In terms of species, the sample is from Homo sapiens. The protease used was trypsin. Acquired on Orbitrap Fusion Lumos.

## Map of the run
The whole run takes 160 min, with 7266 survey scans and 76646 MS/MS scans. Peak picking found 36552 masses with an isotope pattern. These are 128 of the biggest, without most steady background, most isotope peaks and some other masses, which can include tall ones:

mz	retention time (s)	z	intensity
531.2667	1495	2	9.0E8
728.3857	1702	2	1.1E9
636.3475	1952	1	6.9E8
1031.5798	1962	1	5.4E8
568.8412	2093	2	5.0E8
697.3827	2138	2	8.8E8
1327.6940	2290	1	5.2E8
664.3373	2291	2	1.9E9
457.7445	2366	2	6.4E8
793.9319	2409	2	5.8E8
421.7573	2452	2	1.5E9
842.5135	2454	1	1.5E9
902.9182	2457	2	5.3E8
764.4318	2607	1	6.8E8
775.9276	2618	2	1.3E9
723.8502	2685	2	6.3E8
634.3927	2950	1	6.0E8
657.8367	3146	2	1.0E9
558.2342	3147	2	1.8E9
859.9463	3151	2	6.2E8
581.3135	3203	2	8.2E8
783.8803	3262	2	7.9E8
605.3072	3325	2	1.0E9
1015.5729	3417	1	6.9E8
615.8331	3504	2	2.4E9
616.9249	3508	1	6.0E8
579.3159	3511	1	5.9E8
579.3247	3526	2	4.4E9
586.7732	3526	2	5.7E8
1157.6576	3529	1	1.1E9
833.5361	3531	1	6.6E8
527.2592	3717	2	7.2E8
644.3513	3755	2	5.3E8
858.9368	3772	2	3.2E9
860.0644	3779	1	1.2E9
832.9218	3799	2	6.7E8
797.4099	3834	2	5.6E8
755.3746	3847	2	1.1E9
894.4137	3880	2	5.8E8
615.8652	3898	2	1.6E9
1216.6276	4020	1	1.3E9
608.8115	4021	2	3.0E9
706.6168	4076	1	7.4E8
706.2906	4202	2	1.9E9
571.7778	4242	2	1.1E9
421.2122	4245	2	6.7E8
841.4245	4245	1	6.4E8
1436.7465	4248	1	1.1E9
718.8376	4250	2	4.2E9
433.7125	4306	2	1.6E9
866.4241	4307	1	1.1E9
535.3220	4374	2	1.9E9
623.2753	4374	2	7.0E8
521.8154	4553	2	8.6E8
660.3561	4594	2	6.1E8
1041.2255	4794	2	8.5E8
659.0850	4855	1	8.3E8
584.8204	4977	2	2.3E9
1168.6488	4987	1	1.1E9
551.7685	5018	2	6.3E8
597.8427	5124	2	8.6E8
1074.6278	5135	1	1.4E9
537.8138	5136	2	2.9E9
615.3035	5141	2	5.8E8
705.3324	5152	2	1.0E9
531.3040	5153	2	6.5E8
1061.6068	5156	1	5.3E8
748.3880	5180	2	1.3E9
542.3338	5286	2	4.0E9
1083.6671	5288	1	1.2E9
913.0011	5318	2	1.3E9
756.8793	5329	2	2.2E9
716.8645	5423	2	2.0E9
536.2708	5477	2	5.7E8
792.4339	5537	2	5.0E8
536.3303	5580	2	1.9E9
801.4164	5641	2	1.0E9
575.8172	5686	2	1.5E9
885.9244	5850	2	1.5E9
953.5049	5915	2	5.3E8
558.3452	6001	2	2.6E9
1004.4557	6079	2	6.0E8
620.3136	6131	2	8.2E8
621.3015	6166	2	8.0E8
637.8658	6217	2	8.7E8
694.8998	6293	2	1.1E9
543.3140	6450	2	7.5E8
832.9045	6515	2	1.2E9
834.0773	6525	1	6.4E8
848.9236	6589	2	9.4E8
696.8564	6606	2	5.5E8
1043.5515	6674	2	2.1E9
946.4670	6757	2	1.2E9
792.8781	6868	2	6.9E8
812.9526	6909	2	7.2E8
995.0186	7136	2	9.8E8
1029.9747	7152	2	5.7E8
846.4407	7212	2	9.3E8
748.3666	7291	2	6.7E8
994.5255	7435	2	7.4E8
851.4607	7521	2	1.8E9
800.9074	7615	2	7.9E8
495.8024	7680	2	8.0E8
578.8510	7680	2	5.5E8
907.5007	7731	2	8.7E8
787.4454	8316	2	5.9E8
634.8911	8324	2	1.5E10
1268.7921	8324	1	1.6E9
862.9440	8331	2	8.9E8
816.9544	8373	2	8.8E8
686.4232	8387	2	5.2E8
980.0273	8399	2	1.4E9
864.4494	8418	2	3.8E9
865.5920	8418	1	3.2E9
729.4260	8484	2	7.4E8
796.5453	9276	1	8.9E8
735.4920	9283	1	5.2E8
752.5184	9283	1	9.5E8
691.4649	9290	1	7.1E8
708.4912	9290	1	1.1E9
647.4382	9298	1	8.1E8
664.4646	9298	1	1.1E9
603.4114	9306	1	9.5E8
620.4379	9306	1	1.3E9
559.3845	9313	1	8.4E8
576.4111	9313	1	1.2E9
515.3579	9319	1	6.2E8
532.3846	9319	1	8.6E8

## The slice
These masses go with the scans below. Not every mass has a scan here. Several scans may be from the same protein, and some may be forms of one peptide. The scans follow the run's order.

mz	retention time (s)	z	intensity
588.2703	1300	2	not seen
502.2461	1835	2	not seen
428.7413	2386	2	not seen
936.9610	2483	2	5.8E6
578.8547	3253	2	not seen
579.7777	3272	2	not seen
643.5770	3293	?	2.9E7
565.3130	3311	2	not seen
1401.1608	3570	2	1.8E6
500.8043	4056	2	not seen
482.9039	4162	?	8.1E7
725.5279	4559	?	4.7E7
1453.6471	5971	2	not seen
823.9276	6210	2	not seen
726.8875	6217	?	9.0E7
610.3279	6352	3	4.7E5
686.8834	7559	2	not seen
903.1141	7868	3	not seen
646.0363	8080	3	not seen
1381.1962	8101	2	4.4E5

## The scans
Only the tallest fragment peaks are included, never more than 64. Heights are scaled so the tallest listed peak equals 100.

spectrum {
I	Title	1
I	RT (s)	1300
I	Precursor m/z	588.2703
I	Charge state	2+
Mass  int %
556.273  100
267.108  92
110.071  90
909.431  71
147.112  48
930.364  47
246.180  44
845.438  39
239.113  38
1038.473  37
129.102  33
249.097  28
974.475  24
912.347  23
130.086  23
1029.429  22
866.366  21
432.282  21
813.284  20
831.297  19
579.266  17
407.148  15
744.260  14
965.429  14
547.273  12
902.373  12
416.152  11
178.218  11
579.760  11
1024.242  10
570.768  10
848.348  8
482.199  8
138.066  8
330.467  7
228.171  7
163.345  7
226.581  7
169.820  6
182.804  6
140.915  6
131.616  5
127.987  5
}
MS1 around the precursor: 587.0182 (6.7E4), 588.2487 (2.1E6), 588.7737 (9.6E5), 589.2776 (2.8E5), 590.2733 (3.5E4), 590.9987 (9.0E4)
Likeliest peptide: HESQM[Oxidation]DSVVK (99%)
From: Receptor expression-enhancing protein 5 (REEP5, Q00765)
Assignments: 556.273 = parent-CH4SO^2, 267.108 = b2, 110.071 = immonium H, 909.431 = y8, 147.112 = y1, 930.364 = b8, 246.180 = y2, 845.438 = y8-CH4SO, 239.113 = a2, 1038.473 = y9, 129.102 = y1-H2O, 249.097 = b2-H2O, 974.475 = y9-CH4SO, 912.347 = b8-H2O, 130.086 = y1-NH3, 1029.429 = b9, 866.366 = b8-CH4SO, 432.282 = y4, 813.284 = b7-H2O, 831.297 = b7, 579.266 = parent-H2O^2, 407.148 = b7-H2O^2, 744.260 = b6, 965.429 = b9-CH4SO, 416.152 = b7^2, 579.760 = parent-NH3^2, 482.199 = b4, 228.171 = y2-H2O

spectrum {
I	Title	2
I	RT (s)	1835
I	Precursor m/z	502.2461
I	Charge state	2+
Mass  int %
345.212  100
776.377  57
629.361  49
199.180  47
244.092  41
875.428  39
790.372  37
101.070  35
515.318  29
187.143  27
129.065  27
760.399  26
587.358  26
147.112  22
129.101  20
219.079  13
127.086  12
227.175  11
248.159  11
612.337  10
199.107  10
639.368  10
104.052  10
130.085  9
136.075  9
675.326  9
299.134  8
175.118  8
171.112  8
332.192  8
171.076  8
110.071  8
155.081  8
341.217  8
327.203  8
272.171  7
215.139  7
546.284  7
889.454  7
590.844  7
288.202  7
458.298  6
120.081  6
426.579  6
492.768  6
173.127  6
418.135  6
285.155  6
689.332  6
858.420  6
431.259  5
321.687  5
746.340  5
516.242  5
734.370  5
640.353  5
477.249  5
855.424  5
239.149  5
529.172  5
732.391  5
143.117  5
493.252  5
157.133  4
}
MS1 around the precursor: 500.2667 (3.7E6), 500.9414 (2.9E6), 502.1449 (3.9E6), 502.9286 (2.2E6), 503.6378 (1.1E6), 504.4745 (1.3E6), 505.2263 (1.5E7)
Likeliest peptide: GADMNGLPTK (99%)
From: UPF0729 protein C18orf32 (C18orf32, Q8TCD1)
Assignments: 345.212 = y3, 629.361 = y6, 244.092 = b3, 875.428 = y8, 101.070 = a2, 515.318 = y5, 129.065 = b2, 760.399 = y7, 147.112 = y1, 129.101 = y1-H2O, 248.159 = y2, 612.337 = y6-NH3, 199.107 = int(PT), 104.052 = immonium M, 130.085 = y1-NH3, 171.112 = int(GL), 327.203 = y3-H2O, 458.298 = y4, 418.135 = int(DMNG), 285.155 = int(NGL), 529.172 = b6-NH3, 143.117 = int(GL-CO)
Probable second peptide in the scan: LITEDVQGK/2 at m/z 501.78, with 227.175 = b2, 332.192 = y3, 431.259 = y4, 546.284 = y5, 675.326 = y6, 776.377 = y7, 889.454 = y8

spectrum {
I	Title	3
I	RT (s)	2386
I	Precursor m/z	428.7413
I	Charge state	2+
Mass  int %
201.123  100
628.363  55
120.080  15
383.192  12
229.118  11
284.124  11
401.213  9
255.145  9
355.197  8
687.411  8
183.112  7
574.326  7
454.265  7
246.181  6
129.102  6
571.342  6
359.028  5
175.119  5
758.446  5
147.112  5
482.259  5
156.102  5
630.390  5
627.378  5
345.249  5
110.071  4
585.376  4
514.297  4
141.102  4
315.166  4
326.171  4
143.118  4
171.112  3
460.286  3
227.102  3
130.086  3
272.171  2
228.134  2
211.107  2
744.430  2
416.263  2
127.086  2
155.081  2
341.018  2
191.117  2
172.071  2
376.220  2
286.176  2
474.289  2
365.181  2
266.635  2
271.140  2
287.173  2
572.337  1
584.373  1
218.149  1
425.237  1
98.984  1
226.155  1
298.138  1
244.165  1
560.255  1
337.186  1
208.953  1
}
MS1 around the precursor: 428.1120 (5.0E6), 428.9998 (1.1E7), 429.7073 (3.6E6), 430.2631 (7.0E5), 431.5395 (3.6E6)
Likeliest peptide: DIGPEVVK (99%)
From: Peroxisomal multifunctional enzyme type 2 (HSD17B4, P51659)
Assignments: 201.123 = a2, 628.363 = y6, 383.192 = b4, 229.118 = b2, 284.124 = int(GPE), 355.197 = a4, 246.181 = y2, 129.102 = y1-H2O, 571.342 = y5, 147.112 = y1, 345.249 = y3, 326.171 = int(PEV), 143.118 = int(IG-CO), 171.112 = int(IG), 227.102 = int(PE), 130.086 = y1-NH3, 211.107 = b2-H2O, 127.086 = int(GP-CO), 155.081 = int(GP), 286.176 = y5^2, 474.289 = y4, 365.181 = b4-H2O, 425.237 = int(PEVV)

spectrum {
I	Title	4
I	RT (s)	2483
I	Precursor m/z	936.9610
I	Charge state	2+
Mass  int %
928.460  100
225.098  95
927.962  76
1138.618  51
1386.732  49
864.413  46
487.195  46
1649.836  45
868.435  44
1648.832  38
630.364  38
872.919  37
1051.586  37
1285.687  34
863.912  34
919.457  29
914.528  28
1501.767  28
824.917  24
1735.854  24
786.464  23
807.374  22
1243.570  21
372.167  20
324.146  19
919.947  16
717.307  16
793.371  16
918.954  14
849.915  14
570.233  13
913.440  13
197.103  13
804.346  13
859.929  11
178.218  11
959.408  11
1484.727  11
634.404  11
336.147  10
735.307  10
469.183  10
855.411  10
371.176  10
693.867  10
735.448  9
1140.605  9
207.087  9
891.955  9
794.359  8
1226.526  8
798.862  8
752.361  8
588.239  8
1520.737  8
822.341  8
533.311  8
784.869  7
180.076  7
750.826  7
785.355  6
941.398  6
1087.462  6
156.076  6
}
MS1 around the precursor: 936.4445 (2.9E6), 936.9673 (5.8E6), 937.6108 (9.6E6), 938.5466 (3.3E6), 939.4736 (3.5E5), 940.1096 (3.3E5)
Likeliest peptide: HSFDTFSHQRPC[Carbamidomethyl]LLK (99%)
From: Aldehyde dehydrogenase family 3 member A2 (ALDH3A2, P51648)
Assignments: 928.460 = parent-NH3^2, 225.098 = b2, 927.962 = parent-H2O^2, 1138.618 = y9, 1386.732 = y11, 864.413 = b14^2 13C, 487.195 = b4, 1649.836 = y13 13C, 868.435 = y14^2, 1648.832 = y13, 630.364 = y5, 1051.586 = y8, 1285.687 = y10, 863.912 = b14^2, 914.528 = y7, 1501.767 = y12, 824.917 = y13^2, 1735.854 = y14, 786.464 = y6, 807.374 = b13^2, 1243.570 = b10, 372.167 = b3, 717.307 = b6-H2O, 570.233 = b5-H2O, 197.103 = a2, 859.929 = y14-NH3^2, 959.408 = b8, 1484.727 = y12-NH3, 735.307 = b6, 469.183 = b4-H2O, 371.176 = int(PC[Carbamidomethyl]L), 693.867 = y11^2, 207.087 = b2-H2O, 1226.526 = b10-NH3, 798.862 = b13-NH3^2, 588.239 = b5, 822.341 = b7, 533.311 = y4, 750.826 = b12^2, 941.398 = b8-H2O, 1087.462 = b9

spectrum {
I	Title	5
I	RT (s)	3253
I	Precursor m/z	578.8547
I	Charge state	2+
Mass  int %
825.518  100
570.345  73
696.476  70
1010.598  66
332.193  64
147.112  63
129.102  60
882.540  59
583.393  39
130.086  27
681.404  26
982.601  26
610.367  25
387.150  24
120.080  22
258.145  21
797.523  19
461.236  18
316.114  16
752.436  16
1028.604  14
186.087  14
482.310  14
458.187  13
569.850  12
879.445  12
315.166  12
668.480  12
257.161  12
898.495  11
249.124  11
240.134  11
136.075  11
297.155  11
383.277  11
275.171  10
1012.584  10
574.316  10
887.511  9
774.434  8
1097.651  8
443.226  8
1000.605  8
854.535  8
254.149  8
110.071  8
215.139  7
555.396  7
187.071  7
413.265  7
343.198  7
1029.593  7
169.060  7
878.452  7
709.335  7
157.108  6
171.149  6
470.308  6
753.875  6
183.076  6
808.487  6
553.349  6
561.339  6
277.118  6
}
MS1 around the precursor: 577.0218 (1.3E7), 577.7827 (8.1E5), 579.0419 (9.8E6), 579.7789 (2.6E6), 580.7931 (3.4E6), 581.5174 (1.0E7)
Likeliest peptide: RILSLLEGQK (99%)
From: Aldehyde dehydrogenase family 3 member A2 (ALDH3A2, P51648)
Assignments: 825.518 = b7, 570.345 = parent-NH3^2, 696.476 = b6, 1010.598 = b9, 332.193 = y3, 147.112 = y1, 129.102 = y1-H2O, 882.540 = b8, 583.393 = b5, 130.086 = y1-NH3, 982.601 = y9-H2O, 258.145 = y2-NH3, 797.523 = a7, 461.236 = y4, 186.087 = int(GQ), 569.850 = parent-H2O^2, 315.166 = y3-NH3, 668.480 = a6, 257.161 = y2-H2O, 383.277 = b3, 275.171 = y2, 574.316 = y5, 887.511 = y8, 774.434 = y7, 443.226 = y4-H2O, 1000.605 = y9, 555.396 = a5, 187.071 = int(EG), 413.265 = b7^2, 169.060 = int(EG-H2O), 470.308 = b4, 808.487 = b7-NH3

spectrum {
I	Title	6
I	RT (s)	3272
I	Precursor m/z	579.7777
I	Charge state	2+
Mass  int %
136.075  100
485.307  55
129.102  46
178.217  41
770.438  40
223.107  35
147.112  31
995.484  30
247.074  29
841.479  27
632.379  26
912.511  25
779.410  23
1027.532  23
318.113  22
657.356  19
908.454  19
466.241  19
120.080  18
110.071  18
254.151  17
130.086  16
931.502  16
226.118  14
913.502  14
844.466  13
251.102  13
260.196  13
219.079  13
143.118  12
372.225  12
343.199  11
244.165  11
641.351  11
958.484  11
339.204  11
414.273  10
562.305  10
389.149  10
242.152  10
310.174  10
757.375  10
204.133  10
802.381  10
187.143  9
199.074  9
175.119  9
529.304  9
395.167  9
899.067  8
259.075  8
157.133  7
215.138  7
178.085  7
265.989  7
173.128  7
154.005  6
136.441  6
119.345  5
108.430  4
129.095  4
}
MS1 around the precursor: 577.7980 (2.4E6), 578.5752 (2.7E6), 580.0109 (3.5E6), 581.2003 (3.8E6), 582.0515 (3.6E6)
Likeliest peptide: YSEM[Oxidation]FPQIK (99%)
From: Sodium- and chloride-dependent transporter XTRP3 (SLC6A20, Q9NP91)
Assignments: 136.075 = immonium Y, 485.307 = y4, 129.102 = y1-H2O, 223.107 = a2, 147.112 = y1, 995.484 = y8, 632.379 = y5, 779.410 = y6, 908.454 = y7, 120.080 = immonium F, 130.086 = y1-NH3, 251.102 = b2, 260.196 = y2, 339.204 = int(PQI)

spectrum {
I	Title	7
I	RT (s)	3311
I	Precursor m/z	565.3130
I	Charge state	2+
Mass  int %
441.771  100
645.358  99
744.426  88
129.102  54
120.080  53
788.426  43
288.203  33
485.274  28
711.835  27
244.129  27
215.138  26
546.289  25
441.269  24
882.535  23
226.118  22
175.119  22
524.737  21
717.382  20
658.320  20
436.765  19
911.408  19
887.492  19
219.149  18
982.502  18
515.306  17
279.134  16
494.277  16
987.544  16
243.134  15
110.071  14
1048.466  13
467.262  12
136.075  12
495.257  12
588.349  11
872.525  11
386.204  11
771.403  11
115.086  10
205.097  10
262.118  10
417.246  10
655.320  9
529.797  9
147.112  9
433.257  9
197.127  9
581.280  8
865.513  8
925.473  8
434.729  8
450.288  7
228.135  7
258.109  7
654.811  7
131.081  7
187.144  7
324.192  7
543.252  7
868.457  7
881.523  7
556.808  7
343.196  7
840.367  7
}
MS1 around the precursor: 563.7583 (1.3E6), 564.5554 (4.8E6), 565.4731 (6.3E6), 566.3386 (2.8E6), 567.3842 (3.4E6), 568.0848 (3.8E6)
Likeliest peptide: AADKVVEEIR (99%)
From: Peroxisomal multifunctional enzyme type 2 (HSD17B4, P51659)
Assignments: 645.358 = y5, 744.426 = y6, 288.203 = y2, 485.274 = b5, 546.289 = y4, 175.119 = y1, 436.765 = y7^2, 494.277 = y8^2, 987.544 = y8, 467.262 = b5-H2O, 872.525 = y7, 386.204 = b4, 115.086 = a2, 417.246 = y3, 529.797 = y9^2, 258.109 = b3, 556.808 = parent-NH3^2, 343.196 = int(DKV)

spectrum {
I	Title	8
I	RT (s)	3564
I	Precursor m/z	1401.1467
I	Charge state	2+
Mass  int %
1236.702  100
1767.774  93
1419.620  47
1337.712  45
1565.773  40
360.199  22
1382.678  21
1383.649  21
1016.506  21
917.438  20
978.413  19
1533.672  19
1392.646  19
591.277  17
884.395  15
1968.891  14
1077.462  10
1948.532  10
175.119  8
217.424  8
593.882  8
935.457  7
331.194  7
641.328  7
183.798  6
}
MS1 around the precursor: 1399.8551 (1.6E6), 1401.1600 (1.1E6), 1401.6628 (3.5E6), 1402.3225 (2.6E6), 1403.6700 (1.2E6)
Likeliest peptide: SFEQVSGVTVPHNPSSAVGC[Carbamidomethyl]GAGTDANR (90%)
From: Hyccin (HYCC1, Q9BYI3)
Assignments: 1767.774 = y18, 1419.620 = y15, 360.199 = y3, 1382.678 = b13, 1016.506 = b10-H2O, 917.438 = b9-H2O, 978.413 = y10, 1533.672 = y16, 1392.646 = parent-NH3^2, 591.277 = b5, 884.395 = y18^2, 1077.462 = y11, 175.119 = y1, 935.457 = b9

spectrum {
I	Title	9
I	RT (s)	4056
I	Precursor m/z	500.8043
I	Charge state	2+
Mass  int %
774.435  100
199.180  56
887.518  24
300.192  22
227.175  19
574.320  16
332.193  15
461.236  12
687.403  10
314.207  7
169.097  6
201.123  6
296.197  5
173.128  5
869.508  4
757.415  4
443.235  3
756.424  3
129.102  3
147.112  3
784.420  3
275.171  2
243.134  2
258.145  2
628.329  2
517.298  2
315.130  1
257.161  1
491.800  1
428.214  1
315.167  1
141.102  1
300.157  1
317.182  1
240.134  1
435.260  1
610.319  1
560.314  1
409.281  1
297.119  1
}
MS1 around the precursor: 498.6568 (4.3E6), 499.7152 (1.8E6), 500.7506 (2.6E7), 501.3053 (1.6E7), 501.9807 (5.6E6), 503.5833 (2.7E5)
Compared with scan 5, the neutral mass is about 156.10 Da lighter. Shared peaks include scan 5's y1, y2, y3, y4, y5, y7 and y8. Moved by the same mass: scan 5's b3 to 227.175 (b2 here), b4 to 314.207 (b3 here).
Likeliest peptide: ILSLLEGQK (99%)
From: Aldehyde dehydrogenase family 3 member A2 (ALDH3A2, P51648)
Assignments: 774.435 = y7, 199.180 = a2, 887.518 = y8, 227.175 = b2, 574.320 = y5, 332.193 = y3, 461.236 = y4, 687.403 = y6, 314.207 = b3, 201.123 = int(LS), 296.197 = b3-H2O, 173.128 = int(LS-CO), 869.508 = y8-H2O, 757.415 = y7-NH3, 756.424 = y7-H2O, 129.102 = y1-H2O, 147.112 = y1, 275.171 = y2, 243.134 = int(LE), 258.145 = y2-NH3, 315.130 = int(EGQ), 257.161 = y2-H2O, 491.800 = parent-H2O^2, 428.214 = int(LEGQ), 315.167 = y3-NH3, 300.157 = int(LEG), 435.260 = y8-H2O^2, 409.281 = b4-H2O, 297.119 = int(EGQ-H2O)

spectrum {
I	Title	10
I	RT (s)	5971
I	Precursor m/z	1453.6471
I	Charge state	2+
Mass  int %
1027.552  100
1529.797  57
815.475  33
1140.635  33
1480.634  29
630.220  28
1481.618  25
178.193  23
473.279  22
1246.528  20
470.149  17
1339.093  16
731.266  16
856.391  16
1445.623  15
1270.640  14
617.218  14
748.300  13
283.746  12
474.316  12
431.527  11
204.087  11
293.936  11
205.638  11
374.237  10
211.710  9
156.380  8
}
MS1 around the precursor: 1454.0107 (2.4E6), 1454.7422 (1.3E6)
Likeliest peptide: QENDFNPDEC[Carbamidomethyl]QPYELPDGSVVINAR (90%)
From: Sialidase-1 (NEU1, Q99519)
Assignments: 1027.552 = y10, 1529.797 = y14, 815.475 = y8, 1140.635 = y11, 630.220 = int(PDEC[Carbamidomethyl]Q), 473.279 = y4, 470.149 = b4-NH3, 731.266 = b6-NH3, 617.218 = b5-NH3

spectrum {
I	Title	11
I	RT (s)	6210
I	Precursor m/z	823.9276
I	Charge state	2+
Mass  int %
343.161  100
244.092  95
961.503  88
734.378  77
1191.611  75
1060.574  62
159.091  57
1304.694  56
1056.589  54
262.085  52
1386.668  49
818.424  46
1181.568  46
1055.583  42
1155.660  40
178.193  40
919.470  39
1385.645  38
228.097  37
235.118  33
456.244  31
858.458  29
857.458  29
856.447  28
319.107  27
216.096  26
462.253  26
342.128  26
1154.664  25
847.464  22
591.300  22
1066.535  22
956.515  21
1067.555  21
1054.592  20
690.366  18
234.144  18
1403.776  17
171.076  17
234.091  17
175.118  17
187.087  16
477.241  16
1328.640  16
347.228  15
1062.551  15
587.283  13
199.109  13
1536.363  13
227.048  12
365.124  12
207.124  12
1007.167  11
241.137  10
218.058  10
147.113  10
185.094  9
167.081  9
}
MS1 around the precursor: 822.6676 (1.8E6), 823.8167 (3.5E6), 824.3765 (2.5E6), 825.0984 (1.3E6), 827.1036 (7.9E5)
Likeliest peptide: NEVLMVNIGSLSTGGR (99%)
From: Eukaryotic translation initiation factor 2 subunit 3 (EIF2S3, P41091) (or a close relative)
Assignments: 343.161 = b3, 244.092 = b2, 961.503 = y10, 734.378 = y8, 1191.611 = y12, 1060.574 = y11, 1304.694 = y13, 456.244 = b4, 216.096 = a2, 847.464 = y9, 1403.776 = y14, 175.118 = y1, 477.241 = y5, 587.283 = b5

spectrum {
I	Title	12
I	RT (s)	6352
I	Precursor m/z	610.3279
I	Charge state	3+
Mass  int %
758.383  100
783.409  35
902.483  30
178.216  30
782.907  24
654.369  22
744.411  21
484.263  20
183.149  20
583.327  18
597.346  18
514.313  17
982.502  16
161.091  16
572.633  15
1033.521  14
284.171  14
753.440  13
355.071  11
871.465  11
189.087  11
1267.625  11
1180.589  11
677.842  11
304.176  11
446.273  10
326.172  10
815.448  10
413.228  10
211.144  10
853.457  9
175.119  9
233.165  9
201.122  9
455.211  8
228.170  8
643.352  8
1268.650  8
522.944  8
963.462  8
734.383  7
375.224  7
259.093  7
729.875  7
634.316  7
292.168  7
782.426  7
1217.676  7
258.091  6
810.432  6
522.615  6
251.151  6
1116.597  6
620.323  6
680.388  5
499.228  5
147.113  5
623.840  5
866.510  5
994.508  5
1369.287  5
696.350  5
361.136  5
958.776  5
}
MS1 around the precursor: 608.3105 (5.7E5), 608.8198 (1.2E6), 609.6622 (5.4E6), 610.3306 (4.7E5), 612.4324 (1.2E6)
Likeliest peptide: LPC[Carbamidomethyl]QITSYLVAHTLGR (99%)
From: Phosphatidylserine lipase ABHD16A (ABHD16A, O95870)
Assignments: 654.369 = y6, 183.149 = a2, 583.327 = y5, 572.633 = y15^3, 753.440 = y7, 446.273 = y4, 211.144 = b2, 175.119 = y1, 963.462 = b8, 734.383 = b13-NH3^2, 292.168 = y5^2, 1217.676 = y11, 1116.597 = y10, 499.228 = b4, 866.510 = y8, 696.350 = b6-NH3
Probable second peptide in the scan: RFPLEDIPLDEKEAAQWLHK/4 at m/z 609.57, with 147.113 = y1, 284.171 = y2, 304.176 = b2, 514.313 = b4, 643.352 = b5, 758.383 = b6, 782.426 = y6, 871.465 = b7

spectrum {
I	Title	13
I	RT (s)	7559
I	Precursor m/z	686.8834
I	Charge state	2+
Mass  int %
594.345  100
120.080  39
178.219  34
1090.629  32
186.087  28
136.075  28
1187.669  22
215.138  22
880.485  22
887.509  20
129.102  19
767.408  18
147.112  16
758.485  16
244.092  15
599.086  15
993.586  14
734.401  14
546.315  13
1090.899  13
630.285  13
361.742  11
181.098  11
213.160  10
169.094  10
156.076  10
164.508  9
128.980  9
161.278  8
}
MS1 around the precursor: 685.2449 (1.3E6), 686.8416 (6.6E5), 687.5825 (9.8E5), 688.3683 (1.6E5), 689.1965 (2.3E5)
Likeliest peptide: ANPPLLFVSWTK (99%)
From: Protein turtle homolog A (IGSF9, Q9P2J2)
Assignments: 594.345 = y10^2, 120.080 = immonium F, 1090.629 = y9, 186.087 = b2, 1187.669 = y10, 880.485 = y7, 129.102 = y1-H2O, 767.408 = y6, 147.112 = y1, 993.586 = y8

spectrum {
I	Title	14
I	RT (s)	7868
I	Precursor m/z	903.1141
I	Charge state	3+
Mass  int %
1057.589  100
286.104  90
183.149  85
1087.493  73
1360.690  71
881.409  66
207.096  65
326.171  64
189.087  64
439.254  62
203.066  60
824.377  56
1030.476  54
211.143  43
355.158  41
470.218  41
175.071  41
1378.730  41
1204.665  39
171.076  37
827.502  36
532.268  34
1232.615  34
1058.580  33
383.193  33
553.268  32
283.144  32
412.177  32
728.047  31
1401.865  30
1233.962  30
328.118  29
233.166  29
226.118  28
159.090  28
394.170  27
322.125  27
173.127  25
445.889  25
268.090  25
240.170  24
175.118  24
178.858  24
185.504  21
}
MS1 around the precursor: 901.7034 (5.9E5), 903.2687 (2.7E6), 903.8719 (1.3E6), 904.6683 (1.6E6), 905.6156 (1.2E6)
Likeliest peptide: FLKPLIDTEFSSIEGPGAESGPIDST (90%)
From: Cyclic nucleotide-gated channel alpha-1 (CNGA1, P29973)
Assignments: 1057.589 = b9, 1087.493 = y12, 207.096 = y2, 326.171 = int(PID), 189.087 = y2-H2O, 439.254 = int(PLID), 1030.476 = y11, 1378.730 = b12, 1204.665 = b10, 827.502 = b7, 532.268 = y5, 383.193 = int(GPID), 233.166 = a2, 226.118 = int(PGA), 322.125 = y3

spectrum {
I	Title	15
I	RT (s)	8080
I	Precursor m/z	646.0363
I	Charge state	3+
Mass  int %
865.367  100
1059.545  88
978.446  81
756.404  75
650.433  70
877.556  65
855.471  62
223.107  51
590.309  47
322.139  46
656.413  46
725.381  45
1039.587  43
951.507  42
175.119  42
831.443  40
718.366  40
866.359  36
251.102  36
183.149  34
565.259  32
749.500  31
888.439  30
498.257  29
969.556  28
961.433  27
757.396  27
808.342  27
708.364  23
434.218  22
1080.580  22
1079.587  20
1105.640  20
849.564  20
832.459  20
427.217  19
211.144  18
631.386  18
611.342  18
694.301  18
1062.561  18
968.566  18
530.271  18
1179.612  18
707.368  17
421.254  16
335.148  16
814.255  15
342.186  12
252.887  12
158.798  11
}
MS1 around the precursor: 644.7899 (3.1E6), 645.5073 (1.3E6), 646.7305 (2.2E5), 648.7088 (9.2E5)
Likeliest peptide: RPLLGIVQPMLQGIMNR (90%)
From: Dual serine/threonine and tyrosine protein kinase (DSTYK, Q6XUX3)
Assignments: 1059.545 = y9, 650.433 = b6, 877.556 = b8, 590.309 = y5, 175.119 = y1, 831.443 = y7, 718.366 = y6, 749.500 = b7, 1105.640 = b10, 849.564 = a8, 530.271 = y9^2, 342.186 = int(PML)

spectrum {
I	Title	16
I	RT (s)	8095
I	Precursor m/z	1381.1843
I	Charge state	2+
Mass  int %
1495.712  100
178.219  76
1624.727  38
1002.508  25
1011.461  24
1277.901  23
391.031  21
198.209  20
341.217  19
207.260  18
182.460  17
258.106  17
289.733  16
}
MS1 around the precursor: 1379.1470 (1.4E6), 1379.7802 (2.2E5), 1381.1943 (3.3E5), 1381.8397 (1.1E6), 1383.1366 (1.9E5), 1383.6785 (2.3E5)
Likeliest peptide: VIQEPQSELLEPVC[Carbamidomethyl]HQLFEFYR (60%)
From: Hyccin (HYCC1, Q9BYI3), if the peptide is right
Assignments: 1495.712 = y11, 1624.727 = y12, 1002.508 = y7, 341.217 = b3, 258.106 = int(QE)

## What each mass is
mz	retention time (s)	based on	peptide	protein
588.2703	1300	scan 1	HESQM[Oxidation]DSVVK	REEP5
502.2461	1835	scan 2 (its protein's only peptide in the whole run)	GADMNGLPTK	C18orf32 (rests on one peptide)
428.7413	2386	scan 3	DIGPEVVK	HSD17B4
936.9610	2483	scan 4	HSFDTFSHQRPC[Carbamidomethyl]LLK	ALDH3A2
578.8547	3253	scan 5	RILSLLEGQK	ALDH3A2
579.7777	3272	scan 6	YSEM[Oxidation]FPQIK	SLC6A20
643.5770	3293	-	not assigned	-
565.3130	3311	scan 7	AADKVVEEIR	HSD17B4
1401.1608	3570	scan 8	SFEQVSGVTVPHNPSSAVGC[Carbamidomethyl]GAGTDANR	HYCC1
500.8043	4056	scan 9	ILSLLEGQK	ALDH3A2
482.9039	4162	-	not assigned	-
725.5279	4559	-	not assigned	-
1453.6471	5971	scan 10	QENDFNPDEC[Carbamidomethyl]QPYELPDGSVVINAR	NEU1
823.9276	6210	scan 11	NEVLMVNIGSLSTGGR	EIF2S3 (or a close relative)
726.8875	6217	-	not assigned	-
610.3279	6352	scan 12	LPC[Carbamidomethyl]QITSYLVAHTLGR	ABHD16A
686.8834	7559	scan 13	ANPPLLFVSWTK	IGSF9
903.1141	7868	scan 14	FLKPLIDTEFSSIEGPGAESGPIDST	CNGA1
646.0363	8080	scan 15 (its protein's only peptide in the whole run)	RPLLGIVQPMLQGIMNR	DSTYK (rests on one peptide)
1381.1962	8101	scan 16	VIQEPQSELLEPVC[Carbamidomethyl]HQLFEFYR (uncertain)	HYCC1, if the peptide is right

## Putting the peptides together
- Scans 3 and 7: 2 peptides of Peroxisomal multifunctional enzyme type 2 (HSD17B4, P51659). These scans cover residues 54-63 and 637-644 of its 736 residues.
- Scans 4, 5 and 9: 3 peptides of Aldehyde dehydrogenase family 3 member A2 (ALDH3A2, P51648). These scans cover residues 290-299 and 414-428 of its 485 residues.